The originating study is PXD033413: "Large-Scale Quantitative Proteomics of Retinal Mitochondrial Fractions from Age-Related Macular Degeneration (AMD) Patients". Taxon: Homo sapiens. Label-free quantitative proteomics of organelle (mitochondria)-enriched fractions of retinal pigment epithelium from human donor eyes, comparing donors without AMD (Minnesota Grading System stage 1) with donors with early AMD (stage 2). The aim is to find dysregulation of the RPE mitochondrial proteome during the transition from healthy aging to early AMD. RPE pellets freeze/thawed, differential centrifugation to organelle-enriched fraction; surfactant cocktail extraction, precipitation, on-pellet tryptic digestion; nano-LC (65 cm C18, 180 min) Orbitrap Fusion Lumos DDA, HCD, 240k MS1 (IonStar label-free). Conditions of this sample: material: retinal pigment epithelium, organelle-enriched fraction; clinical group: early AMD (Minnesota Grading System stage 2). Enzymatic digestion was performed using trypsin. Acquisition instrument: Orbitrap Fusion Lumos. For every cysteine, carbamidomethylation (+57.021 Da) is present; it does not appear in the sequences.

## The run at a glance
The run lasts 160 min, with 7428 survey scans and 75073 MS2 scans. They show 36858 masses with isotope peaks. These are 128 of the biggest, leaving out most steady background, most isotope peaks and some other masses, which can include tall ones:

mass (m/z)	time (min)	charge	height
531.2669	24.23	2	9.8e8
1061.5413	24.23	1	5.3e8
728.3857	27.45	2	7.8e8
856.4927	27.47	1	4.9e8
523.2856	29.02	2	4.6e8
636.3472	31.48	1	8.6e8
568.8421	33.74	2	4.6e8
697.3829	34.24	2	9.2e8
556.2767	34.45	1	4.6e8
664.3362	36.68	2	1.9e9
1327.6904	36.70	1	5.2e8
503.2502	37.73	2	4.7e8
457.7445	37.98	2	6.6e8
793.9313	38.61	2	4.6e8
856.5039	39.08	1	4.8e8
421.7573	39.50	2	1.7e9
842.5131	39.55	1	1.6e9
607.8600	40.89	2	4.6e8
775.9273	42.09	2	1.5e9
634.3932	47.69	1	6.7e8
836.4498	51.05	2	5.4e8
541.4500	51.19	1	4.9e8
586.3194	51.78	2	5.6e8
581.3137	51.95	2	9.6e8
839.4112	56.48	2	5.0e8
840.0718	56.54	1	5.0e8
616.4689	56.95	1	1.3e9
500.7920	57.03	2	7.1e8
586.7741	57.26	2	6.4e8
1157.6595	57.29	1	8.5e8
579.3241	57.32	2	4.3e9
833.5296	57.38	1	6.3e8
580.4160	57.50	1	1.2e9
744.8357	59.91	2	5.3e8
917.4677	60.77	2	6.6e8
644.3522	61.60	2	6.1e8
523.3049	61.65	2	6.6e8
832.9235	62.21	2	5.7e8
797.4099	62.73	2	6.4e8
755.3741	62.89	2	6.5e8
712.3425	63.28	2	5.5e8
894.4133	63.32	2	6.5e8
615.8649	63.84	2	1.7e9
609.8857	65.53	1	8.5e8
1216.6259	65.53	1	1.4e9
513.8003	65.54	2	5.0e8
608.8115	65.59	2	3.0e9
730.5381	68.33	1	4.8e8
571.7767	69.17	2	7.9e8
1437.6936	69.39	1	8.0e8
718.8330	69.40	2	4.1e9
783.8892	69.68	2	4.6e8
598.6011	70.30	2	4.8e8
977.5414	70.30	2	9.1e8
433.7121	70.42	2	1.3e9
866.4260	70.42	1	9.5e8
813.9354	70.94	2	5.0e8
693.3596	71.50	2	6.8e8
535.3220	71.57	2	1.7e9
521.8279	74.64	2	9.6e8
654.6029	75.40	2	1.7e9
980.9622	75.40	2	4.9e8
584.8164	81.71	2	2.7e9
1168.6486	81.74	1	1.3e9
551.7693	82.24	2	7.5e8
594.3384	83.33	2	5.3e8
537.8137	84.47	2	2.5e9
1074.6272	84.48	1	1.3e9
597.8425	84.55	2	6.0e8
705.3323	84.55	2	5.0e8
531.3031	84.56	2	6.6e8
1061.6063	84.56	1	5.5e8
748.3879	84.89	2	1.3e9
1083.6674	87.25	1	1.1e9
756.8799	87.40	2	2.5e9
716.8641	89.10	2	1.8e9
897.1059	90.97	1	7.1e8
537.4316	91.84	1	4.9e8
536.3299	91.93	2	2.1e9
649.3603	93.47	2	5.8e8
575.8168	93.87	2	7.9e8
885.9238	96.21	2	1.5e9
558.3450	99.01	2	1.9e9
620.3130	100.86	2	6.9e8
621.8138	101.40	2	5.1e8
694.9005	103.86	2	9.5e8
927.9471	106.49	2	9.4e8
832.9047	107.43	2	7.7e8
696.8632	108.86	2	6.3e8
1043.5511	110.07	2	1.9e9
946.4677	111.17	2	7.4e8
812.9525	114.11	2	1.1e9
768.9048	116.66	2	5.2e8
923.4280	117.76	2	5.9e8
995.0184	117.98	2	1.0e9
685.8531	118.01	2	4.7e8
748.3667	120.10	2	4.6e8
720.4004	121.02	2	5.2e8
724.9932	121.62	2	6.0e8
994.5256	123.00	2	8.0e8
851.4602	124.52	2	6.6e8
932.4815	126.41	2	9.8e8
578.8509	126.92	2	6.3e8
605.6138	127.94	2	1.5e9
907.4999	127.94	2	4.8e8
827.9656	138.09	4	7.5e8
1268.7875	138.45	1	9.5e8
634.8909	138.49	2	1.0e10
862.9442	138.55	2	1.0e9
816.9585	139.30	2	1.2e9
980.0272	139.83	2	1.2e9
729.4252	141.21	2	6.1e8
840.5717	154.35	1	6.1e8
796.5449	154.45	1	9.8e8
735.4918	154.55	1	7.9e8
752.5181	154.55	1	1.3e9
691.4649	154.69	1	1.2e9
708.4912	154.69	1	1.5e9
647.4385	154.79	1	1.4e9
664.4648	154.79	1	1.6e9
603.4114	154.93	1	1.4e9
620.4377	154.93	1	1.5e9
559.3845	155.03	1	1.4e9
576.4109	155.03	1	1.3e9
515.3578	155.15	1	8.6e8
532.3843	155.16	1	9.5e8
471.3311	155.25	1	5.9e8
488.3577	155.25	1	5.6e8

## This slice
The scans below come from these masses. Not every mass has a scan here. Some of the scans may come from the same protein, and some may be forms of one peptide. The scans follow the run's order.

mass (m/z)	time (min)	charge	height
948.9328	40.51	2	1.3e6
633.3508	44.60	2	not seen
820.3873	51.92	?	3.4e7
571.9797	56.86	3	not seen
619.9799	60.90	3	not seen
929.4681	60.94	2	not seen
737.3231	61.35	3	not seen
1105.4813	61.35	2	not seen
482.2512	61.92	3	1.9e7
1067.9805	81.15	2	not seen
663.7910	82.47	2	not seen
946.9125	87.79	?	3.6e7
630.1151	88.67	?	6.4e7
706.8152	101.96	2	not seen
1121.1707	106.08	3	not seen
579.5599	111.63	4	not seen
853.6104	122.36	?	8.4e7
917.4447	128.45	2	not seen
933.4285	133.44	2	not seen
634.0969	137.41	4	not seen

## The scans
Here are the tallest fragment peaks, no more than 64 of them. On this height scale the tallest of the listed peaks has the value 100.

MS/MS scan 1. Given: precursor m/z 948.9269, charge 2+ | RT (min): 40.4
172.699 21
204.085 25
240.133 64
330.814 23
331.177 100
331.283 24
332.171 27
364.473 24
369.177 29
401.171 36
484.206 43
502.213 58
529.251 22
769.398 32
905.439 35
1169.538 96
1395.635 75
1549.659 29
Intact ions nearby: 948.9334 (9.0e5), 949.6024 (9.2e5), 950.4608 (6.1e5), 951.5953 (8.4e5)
Best match: EKEDPEPSTDGTYVW[Oxidation]K [0.40]
Source protein: Prenylcysteine oxidase 1 (PCYOX1, Q9UHG3), if the peptide is right
Assigned peaks: 769.40 = y6 | 1169.54 = y10 | 1395.64 = y12 +PE | 502.21 = b4 | 331.18 = y2-H2O | 240.13 = b2-H2O | 369.18 = b3-H2O | 484.21 = b4-H2O

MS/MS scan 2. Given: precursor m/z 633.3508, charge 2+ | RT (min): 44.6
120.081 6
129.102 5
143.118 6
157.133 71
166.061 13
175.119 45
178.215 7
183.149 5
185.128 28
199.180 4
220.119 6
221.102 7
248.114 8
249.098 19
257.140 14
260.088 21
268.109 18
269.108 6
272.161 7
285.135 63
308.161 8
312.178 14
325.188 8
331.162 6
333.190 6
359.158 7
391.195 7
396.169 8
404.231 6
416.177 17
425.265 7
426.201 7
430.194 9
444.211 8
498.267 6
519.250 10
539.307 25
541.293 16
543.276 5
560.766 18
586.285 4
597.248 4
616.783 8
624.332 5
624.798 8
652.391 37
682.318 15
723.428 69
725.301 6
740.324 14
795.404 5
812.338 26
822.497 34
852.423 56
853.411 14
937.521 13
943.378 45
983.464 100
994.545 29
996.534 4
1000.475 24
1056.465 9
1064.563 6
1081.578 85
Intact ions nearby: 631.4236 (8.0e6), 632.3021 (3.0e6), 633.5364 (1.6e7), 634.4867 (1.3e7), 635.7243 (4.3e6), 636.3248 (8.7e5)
Best match: ALSGDVALNIHR [0.99]
Source protein: Peroxisomal acyl-coenzyme A oxidase 2 (ACOX2, Q99424)
Assigned peaks: 175.12 = y1 +R | 312.18 = y2 +H | 425.27 = y3 +I | 539.31 = y4 +N | 652.39 = y5 +L | 723.43 = y6 +A | 822.50 = y7 +V | 937.52 = y8 +D | 994.55 = y9 +G | 1081.58 = y10 +S | 541.29 = y10 2+ | 185.13 = b2 +AL | 272.16 = b3 +S | 444.21 = b5 +GD | 543.28 = b6 +V | 426.20 = b5-H2O | 157.13 = a2 | 260.09 = int SGD | 359.16 = int SGDV
Likely also present: FHMGLYGETGR/2 at m/z 634.30, with 285.14 = b2 | 333.19 = y3 | 416.18 = b3 | 519.25 = y5 | 586.29 = b5 | 682.32 = y6 | 795.40 = y7 | 852.42 = y8 | 983.46 = y9

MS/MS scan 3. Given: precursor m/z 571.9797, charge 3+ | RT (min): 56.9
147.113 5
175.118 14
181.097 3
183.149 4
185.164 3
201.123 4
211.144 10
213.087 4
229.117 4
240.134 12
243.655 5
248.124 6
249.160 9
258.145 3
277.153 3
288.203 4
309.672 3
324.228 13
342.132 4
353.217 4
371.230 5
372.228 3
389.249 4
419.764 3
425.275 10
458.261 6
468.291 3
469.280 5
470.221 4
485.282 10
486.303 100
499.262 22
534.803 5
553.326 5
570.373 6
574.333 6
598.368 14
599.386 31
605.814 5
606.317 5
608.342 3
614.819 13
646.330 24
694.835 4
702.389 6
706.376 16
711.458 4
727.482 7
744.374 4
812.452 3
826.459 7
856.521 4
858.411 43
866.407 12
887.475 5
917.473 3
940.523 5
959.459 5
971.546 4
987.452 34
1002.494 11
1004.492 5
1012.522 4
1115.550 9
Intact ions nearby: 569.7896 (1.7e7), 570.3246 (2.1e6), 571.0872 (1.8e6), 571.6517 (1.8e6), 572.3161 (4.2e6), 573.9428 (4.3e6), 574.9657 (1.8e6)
Best match: LRNDFPDEKIPTLR [0.99]
Source protein: Glycerophosphodiester phosphodiesterase 1 (GDE1, Q9NZC3)
Assigned peaks: 175.12 = y1 +R | 288.20 = y2 +L | 389.25 = y3 +T | 486.30 = y4 +P | 243.66 = y4 2+ | 599.39 = y5 +I | 727.48 = y6 +K | 856.52 = y7 +E | 971.55 = y8 +D | 534.80 = y9 2+ +P | 608.34 = y10 2+ +F | 499.26 = b4 | 646.33 = b5 +F | 858.41 = b7 +PD | 987.45 = b8 +E | 1115.55 = b9 +K | 614.82 = b10 2+ +I | 372.23 = y3-NH3 | 468.29 = y4-H2O | 469.28 = y4-NH3 | 419.76 = y7-H2O 2+ | 605.81 = b10-H2O 2+ | 959.46 = a8 | 183.15 = int IP-CO | 211.14 = int IP | 213.09 = int PD | 240.13 = int EK-H2O | 258.15 = int EK | 342.13 = int PDE | 353.22 = int EKI-H2O | 371.23 = int EKI | 425.28 = int IPTL | 470.22 = int PDEK | 606.32 = b10-H2O 2+ isotope

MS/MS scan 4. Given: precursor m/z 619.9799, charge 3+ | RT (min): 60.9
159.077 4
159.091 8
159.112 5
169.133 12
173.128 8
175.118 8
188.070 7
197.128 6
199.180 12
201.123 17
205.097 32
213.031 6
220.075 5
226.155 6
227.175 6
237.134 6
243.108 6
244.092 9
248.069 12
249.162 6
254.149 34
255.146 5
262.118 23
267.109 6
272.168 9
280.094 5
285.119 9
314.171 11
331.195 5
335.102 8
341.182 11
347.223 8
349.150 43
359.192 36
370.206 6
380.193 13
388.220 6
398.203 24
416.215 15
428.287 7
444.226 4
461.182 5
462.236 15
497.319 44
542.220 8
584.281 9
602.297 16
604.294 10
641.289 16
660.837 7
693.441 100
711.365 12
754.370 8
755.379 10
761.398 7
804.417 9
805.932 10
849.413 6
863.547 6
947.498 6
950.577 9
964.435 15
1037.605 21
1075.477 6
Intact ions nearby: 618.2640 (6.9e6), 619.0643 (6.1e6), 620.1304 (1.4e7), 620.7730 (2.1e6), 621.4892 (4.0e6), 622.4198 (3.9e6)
Best match: SCSMNQLSSGIPVPKPR [0.99]
Source protein: Stromal interaction molecule 2 (STIM2, Q9P246)
Assigned peaks: 175.12 = y1 +R | 272.17 = y2 +P | 497.32 = y4 +PK | 249.16 = y4 2+ | 693.44 = y6 +PV | 347.22 = y6 2+ | 863.55 = y8 +GI | 950.58 = y9 +S | 1037.61 = y10 +S | 805.93 = y15 2+ | 248.07 = b2 +SC | 335.10 = b3 +S | 255.15 = y2-NH3 | 220.08 = a2 | 416.22 = int QLSS | 461.18 = int SMNQ

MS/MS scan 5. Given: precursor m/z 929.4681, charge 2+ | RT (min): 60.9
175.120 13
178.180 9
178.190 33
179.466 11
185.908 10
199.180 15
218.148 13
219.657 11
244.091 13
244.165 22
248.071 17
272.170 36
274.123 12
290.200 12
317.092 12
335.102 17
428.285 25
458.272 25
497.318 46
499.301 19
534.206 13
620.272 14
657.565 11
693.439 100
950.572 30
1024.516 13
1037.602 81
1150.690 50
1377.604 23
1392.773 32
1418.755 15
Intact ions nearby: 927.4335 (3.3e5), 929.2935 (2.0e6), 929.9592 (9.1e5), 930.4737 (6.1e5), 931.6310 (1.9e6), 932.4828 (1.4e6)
Same neutral mass as scan 4, in a different charge state and at about the same time. Shared peaks include scan 4's b2, b3, y1, y2, y4, y6, y9 and y10.
Best match: SCSMNQLSSGIPVPKPR [0.99]
Source protein: Stromal interaction molecule 2 (STIM2, Q9P246)
Assigned peaks: 175.12 = y1 +R | 272.17 = y2 +P | 497.32 = y4 +PK | 693.44 = y6 +PV | 950.57 = y9 +SGI | 1037.60 = y10 +S | 1150.69 = y11 +L | 1392.77 = y13 +NQ | 248.07 = b2 +SC | 335.10 = b3 +S | 317.09 = b3-H2O

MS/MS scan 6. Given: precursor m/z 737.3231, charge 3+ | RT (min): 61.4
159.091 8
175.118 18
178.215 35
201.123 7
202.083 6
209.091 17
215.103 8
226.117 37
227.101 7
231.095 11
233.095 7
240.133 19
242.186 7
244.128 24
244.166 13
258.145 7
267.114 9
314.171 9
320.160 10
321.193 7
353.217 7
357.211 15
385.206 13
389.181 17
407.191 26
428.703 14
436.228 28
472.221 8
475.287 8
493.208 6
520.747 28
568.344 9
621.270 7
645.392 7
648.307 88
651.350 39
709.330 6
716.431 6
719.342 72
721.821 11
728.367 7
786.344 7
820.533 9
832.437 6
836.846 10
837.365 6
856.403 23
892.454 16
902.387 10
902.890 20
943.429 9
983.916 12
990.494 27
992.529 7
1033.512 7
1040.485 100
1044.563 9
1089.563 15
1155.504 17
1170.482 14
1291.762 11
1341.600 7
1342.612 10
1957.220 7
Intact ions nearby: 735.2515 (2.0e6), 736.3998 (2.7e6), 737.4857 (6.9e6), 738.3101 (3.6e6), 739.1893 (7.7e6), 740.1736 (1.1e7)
Best match: DKYMTETWDPSHAPDNFR [0.99]
Source protein: Solute carrier family 12 member 4 (SLC12A4, Q9UP95)
Assigned peaks: 175.12 = y1 +R | 436.23 = y3 +NF | 648.31 = y5 +PD | 719.34 = y6 +A | 856.40 = y7 +H | 428.70 = y7 2+ | 943.43 = y8 +S | 472.22 = y8 2+ | 1040.49 = y9 +P | 520.75 = y9 2+ | 1155.50 = y10 +D | 1341.60 = y11 +W | 721.82 = y12 2+ +T | 786.34 = y13 2+ +E | 902.39 = y15 2+ +MT | 983.92 = y16 2+ +Y | 244.13 = b2 +DK | 407.19 = b3 +Y | 1170.48 = b9 | 226.12 = b2-H2O | 227.10 = b2-NH3 | 389.18 = b3-H2O | 621.27 = b5-H2O | 231.10 = int TE | 233.10 = int MT | 159.09 = W immonium | 902.89 = y15 2+ isotope | 1342.61 = y11 isotope

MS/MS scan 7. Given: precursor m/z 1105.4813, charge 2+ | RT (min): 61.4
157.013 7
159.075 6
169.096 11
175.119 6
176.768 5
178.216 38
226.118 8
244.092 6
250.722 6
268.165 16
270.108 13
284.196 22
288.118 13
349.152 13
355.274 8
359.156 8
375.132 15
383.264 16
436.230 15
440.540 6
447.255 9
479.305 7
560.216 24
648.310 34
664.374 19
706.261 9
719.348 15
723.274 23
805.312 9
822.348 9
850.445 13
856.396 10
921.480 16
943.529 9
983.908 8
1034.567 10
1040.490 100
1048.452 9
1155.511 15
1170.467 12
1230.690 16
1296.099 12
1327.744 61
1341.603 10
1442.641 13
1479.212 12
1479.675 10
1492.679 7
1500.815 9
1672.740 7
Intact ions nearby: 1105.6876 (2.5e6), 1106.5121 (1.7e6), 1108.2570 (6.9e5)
The same neutral mass as scan 6, in a different charge state and at about the same time. Recurring here: that scan's y3, y5, y6, y7, y9, y10, y11 and y16 2+.
Best match: DKYMTETWDPSHAPDNFR [0.99]
Source protein: Solute carrier family 12 member 4 (SLC12A4, Q9UP95)
Assigned peaks: 175.12 = y1 +R | 436.23 = y3 +NF | 648.31 = y5 +PD | 719.35 = y6 +A | 856.40 = y7 +H | 1040.49 = y9 +PS | 1155.51 = y10 +D | 1341.60 = y11 +W | 1442.64 = y12 +T | 1672.74 = y14 +TE | 983.91 = y16 2+ +YM | 1170.47 = b9 | 226.12 = b2-H2O

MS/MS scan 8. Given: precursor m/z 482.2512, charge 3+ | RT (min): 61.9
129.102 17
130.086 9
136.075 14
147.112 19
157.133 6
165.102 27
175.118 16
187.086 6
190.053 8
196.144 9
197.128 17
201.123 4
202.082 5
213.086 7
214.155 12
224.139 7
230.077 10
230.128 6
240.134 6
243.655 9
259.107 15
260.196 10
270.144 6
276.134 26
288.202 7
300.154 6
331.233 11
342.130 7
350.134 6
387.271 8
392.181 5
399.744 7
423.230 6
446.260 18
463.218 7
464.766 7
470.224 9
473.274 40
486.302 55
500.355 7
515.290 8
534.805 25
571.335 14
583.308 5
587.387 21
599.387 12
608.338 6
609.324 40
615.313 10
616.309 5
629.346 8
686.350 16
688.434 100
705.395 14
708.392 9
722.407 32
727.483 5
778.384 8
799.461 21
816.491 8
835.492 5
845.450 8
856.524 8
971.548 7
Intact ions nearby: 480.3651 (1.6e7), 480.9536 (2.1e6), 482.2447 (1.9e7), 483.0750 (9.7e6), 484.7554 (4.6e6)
Relative to scan 3, this peptide measures about 269.19 Da lighter. The peaks in common include that scan's y4, y4 2+, y5, y6, y7, y8, y9 2+ and y10 2+. Moved by the same mass: that scan's b4 to 230.08 (b2 here).
Best match: NDFPDEKIPTLR [0.99]
Source protein: Glycerophosphodiester phosphodiesterase 1 (GDE1, Q9NZC3)
Assigned peaks: 175.12 = y1 +R | 288.20 = y2 +L | 486.30 = y4 +PT | 243.66 = y4 2+ | 599.39 = y5 +I | 727.48 = y6 +K | 856.52 = y7 +E | 971.55 = y8 +D | 534.81 = y9 2+ +P | 608.34 = y10 2+ +F | 230.08 = b2 +ND | 202.08 = a2

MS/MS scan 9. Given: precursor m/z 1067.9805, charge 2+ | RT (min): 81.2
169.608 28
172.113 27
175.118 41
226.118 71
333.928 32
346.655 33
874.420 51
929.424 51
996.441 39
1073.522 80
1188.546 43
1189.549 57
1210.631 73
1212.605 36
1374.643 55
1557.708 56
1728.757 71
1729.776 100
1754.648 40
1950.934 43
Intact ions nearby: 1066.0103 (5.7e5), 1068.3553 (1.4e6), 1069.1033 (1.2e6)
Best match: YDKPQEWDAQFFNYQR [0.90]
Source protein: Alpha-mannosidase 2x (MAN2A2, P49641)
Assigned peaks: 175.12 = y1 +R | 874.42 = y6 | 1073.52 = y8 +AQ | 1188.55 = y9 +D | 1374.64 = y10 +W | 1728.76 = y13 +PQE | 929.42 = b7-H2O | 1189.55 = y9 isotope

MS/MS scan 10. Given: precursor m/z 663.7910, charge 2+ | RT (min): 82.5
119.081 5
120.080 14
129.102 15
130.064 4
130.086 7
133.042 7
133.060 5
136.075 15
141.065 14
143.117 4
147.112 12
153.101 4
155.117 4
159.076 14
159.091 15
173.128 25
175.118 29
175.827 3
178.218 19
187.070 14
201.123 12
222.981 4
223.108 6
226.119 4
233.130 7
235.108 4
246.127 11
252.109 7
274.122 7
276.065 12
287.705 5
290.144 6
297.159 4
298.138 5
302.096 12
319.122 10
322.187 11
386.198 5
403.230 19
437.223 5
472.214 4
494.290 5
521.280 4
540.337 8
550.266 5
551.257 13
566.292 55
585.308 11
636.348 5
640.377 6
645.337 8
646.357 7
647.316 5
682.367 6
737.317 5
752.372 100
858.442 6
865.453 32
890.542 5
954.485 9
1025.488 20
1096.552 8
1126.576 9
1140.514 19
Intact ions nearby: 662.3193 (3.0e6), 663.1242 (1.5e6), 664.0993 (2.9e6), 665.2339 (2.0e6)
Best match: GEDCLWYLDR [0.99]
Source protein: Protein shisa-4 (SHISA4, Q96DD7)
Assigned peaks: 175.12 = y1 +R | 290.14 = y2 +D | 403.23 = y3 +L | 566.29 = y4 +Y | 752.37 = y5 +W | 865.45 = y6 +L | 1025.49 = y7 +C | 1140.51 = y8 +D | 187.07 = b2 +GE | 302.10 = b3 +D | 386.20 = y3-NH3 | 159.08 = a2 | 246.13 = int CL-CO | 274.12 = int CL | 276.07 = int DC | 133.04 = C(cam) immonium | 136.08 = Y immonium | 159.09 = W immonium

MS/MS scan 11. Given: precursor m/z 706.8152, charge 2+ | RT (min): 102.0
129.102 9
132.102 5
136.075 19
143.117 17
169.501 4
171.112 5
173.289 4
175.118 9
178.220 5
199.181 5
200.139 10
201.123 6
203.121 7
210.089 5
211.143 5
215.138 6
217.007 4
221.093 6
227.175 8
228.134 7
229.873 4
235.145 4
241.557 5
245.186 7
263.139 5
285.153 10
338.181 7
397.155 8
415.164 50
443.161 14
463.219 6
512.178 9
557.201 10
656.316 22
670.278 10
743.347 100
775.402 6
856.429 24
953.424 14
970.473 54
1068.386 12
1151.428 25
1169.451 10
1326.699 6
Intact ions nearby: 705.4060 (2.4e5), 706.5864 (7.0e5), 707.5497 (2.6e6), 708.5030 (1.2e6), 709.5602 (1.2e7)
Best match: unassigned

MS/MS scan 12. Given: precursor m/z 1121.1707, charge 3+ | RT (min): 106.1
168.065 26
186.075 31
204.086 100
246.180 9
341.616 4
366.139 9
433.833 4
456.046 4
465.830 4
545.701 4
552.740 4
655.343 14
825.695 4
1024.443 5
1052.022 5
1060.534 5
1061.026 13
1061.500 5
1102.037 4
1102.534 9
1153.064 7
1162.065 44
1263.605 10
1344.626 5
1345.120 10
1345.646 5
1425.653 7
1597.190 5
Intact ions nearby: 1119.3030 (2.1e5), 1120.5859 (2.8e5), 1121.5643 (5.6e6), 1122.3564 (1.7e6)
Best match: no confident match

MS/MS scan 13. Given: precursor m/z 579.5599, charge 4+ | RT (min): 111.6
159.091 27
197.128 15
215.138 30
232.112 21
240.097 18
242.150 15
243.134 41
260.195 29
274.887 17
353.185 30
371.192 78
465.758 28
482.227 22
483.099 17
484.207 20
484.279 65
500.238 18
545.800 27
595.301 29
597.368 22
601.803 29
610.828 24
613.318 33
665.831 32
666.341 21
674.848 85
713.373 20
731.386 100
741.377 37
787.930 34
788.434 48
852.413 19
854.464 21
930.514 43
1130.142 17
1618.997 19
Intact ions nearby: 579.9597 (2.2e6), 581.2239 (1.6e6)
Best match: IEQLEQLLEENHEIISHIK [0.99]
Source protein: Alpha-mannosidase 2x (MAN2A2, P49641)
Assigned peaks: 260.20 = y2 +IK | 597.37 = y5 +ISH | 545.80 = y9 2+ | 674.85 = y11 2+ +EE | 731.39 = y12 2+ +L | 787.93 = y13 2+ +L | 243.13 = b2 +IE | 371.19 = b3 +Q | 484.28 = b4 +L | 613.32 = b5 +E | 741.38 = b6 +Q | 854.46 = b7 +L | 601.80 = y10-NH3 2+ | 665.83 = y11-H2O 2+ | 666.34 = y11-NH3 2+ | 353.19 = b3-H2O | 595.30 = b5-H2O | 215.14 = a2 | 242.15 = int QL | 500.24 = int EQLE | 788.43 = y13 2+ isotope

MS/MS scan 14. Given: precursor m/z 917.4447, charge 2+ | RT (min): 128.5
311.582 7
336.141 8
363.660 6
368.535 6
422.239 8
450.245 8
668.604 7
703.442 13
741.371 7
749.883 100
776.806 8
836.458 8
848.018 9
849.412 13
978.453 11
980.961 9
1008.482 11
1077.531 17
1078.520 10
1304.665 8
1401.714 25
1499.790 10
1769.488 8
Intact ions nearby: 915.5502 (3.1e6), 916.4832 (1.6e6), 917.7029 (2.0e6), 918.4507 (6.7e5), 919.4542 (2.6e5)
Best match: MGFPPNIVESAAENMVK [0.90]
Source protein: Succinate--CoA ligase [ADP-forming] subunit beta, mitochondrial (SUCLA2, Q9P2R7)
Assigned peaks: 849.41 = y8 | 978.45 = y9 +E | 1077.53 = y10 +V | 1304.67 = y12 +NI | 1401.71 = y13 +P | 749.88 = y14 2+ +P | 336.14 = b3 +MGF | 741.37 = y14-NH3 2+

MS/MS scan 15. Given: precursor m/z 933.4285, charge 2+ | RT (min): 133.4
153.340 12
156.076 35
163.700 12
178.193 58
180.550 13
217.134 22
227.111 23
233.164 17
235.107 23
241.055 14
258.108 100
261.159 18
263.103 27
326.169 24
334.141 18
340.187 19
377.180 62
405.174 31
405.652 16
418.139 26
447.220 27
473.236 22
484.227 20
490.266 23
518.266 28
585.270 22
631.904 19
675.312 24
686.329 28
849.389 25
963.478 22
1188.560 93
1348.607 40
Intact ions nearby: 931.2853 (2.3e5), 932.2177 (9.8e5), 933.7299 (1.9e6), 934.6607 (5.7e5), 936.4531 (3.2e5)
Best match: AADFLCPELYTTAWAH [0.99]
Source protein: Peroxisomal acyl-coenzyme A oxidase 2 (ACOX2, Q99424)
Assigned peaks: 156.08 = y1 +H | 227.11 = y2 +A | 484.23 = y4 +AW | 585.27 = y5 +T | 686.33 = y6 +T | 849.39 = y7 +Y | 1188.56 = y10 +PEL | 1348.61 = y11 +C | 258.11 = b3 +AAD | 405.17 = b4 +F | 518.27 = b5 +L | 377.18 = a4 | 490.27 = a5 | 233.16 = int FL-CO | 235.11 = int DF-CO | 261.16 = int FL | 263.10 = int DF | 334.14 = int ADF | 340.19 = int PEL | 447.22 = int ADFL

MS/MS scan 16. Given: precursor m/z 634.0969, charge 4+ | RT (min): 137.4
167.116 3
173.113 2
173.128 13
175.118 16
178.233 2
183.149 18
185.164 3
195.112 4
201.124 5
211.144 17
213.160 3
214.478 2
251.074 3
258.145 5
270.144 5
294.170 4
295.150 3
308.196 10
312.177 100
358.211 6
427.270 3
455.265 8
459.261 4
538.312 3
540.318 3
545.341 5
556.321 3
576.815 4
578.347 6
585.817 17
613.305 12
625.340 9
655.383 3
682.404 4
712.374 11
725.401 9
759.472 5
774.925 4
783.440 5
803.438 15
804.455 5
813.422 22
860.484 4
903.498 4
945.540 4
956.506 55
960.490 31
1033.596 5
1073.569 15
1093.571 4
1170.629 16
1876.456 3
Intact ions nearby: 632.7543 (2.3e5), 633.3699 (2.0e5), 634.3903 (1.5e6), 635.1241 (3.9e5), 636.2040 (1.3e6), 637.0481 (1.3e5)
Best match: LSSLGGVNSLGVSSLEHITHSLLGR [0.90]
Source protein: Peroxisomal ATPase PEX1 (PEX1, O43933)
Assigned peaks: 175.12 = y1 +R | 173.11 = y3 2+ +LG | 545.34 = y5 +SL | 682.40 = y6 +H | 783.44 = y7 +T | 1033.60 = y9 +HI | 725.40 = y13 2+ | 774.93 = y14 2+ +V | 803.44 = y15 2+ +G | 903.50 = y17 2+ +SL | 201.12 = b2 +LS | 270.14 = b3-H2O | 173.13 = a2

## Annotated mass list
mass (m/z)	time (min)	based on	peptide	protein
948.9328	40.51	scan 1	EKEDPEPSTDGTYVW[Oxidation]K (only a guess)	PCYOX1, if the peptide is right
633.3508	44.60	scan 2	ALSGDVALNIHR	ACOX2
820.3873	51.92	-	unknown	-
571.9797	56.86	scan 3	LRNDFPDEKIPTLR	GDE1
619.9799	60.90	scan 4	SCSMNQLSSGIPVPKPR	STIM2
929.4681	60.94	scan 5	SCSMNQLSSGIPVPKPR	STIM2
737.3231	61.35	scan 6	DKYMTETWDPSHAPDNFR	SLC12A4
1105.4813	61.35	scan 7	DKYMTETWDPSHAPDNFR	SLC12A4
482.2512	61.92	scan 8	NDFPDEKIPTLR	GDE1
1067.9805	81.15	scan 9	YDKPQEWDAQFFNYQR	MAN2A2
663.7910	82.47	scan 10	GEDCLWYLDR	SHISA4
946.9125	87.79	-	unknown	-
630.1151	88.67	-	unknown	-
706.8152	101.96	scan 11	unknown	-
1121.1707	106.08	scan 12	unknown	-
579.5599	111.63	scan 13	IEQLEQLLEENHEIISHIK	MAN2A2
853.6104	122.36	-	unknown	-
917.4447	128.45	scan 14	MGFPPNIVESAAENMVK	SUCLA2
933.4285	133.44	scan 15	AADFLCPELYTTAWAH	ACOX2
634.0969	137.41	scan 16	LSSLGGVNSLGVSSLEHITHSLLGR	PEX1

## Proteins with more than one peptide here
- Scans 2 and 15: 2 peptides of Peroxisomal acyl-coenzyme A oxidase 2 (ACOX2, Q99424). These scans cover residues 109-120 and 490-505 of its 681 residues.
- Scans 3 and 8: 2 peptides of Glycerophosphodiester phosphodiesterase 1 (GDE1, Q9NZC3). These scans cover residues 145-158 of its 331 residues.
- Scans 9 and 13: 2 peptides of Alpha-mannosidase 2x (MAN2A2, P49641). These scans cover residues 54-72 and 429-444 of its 1150 residues.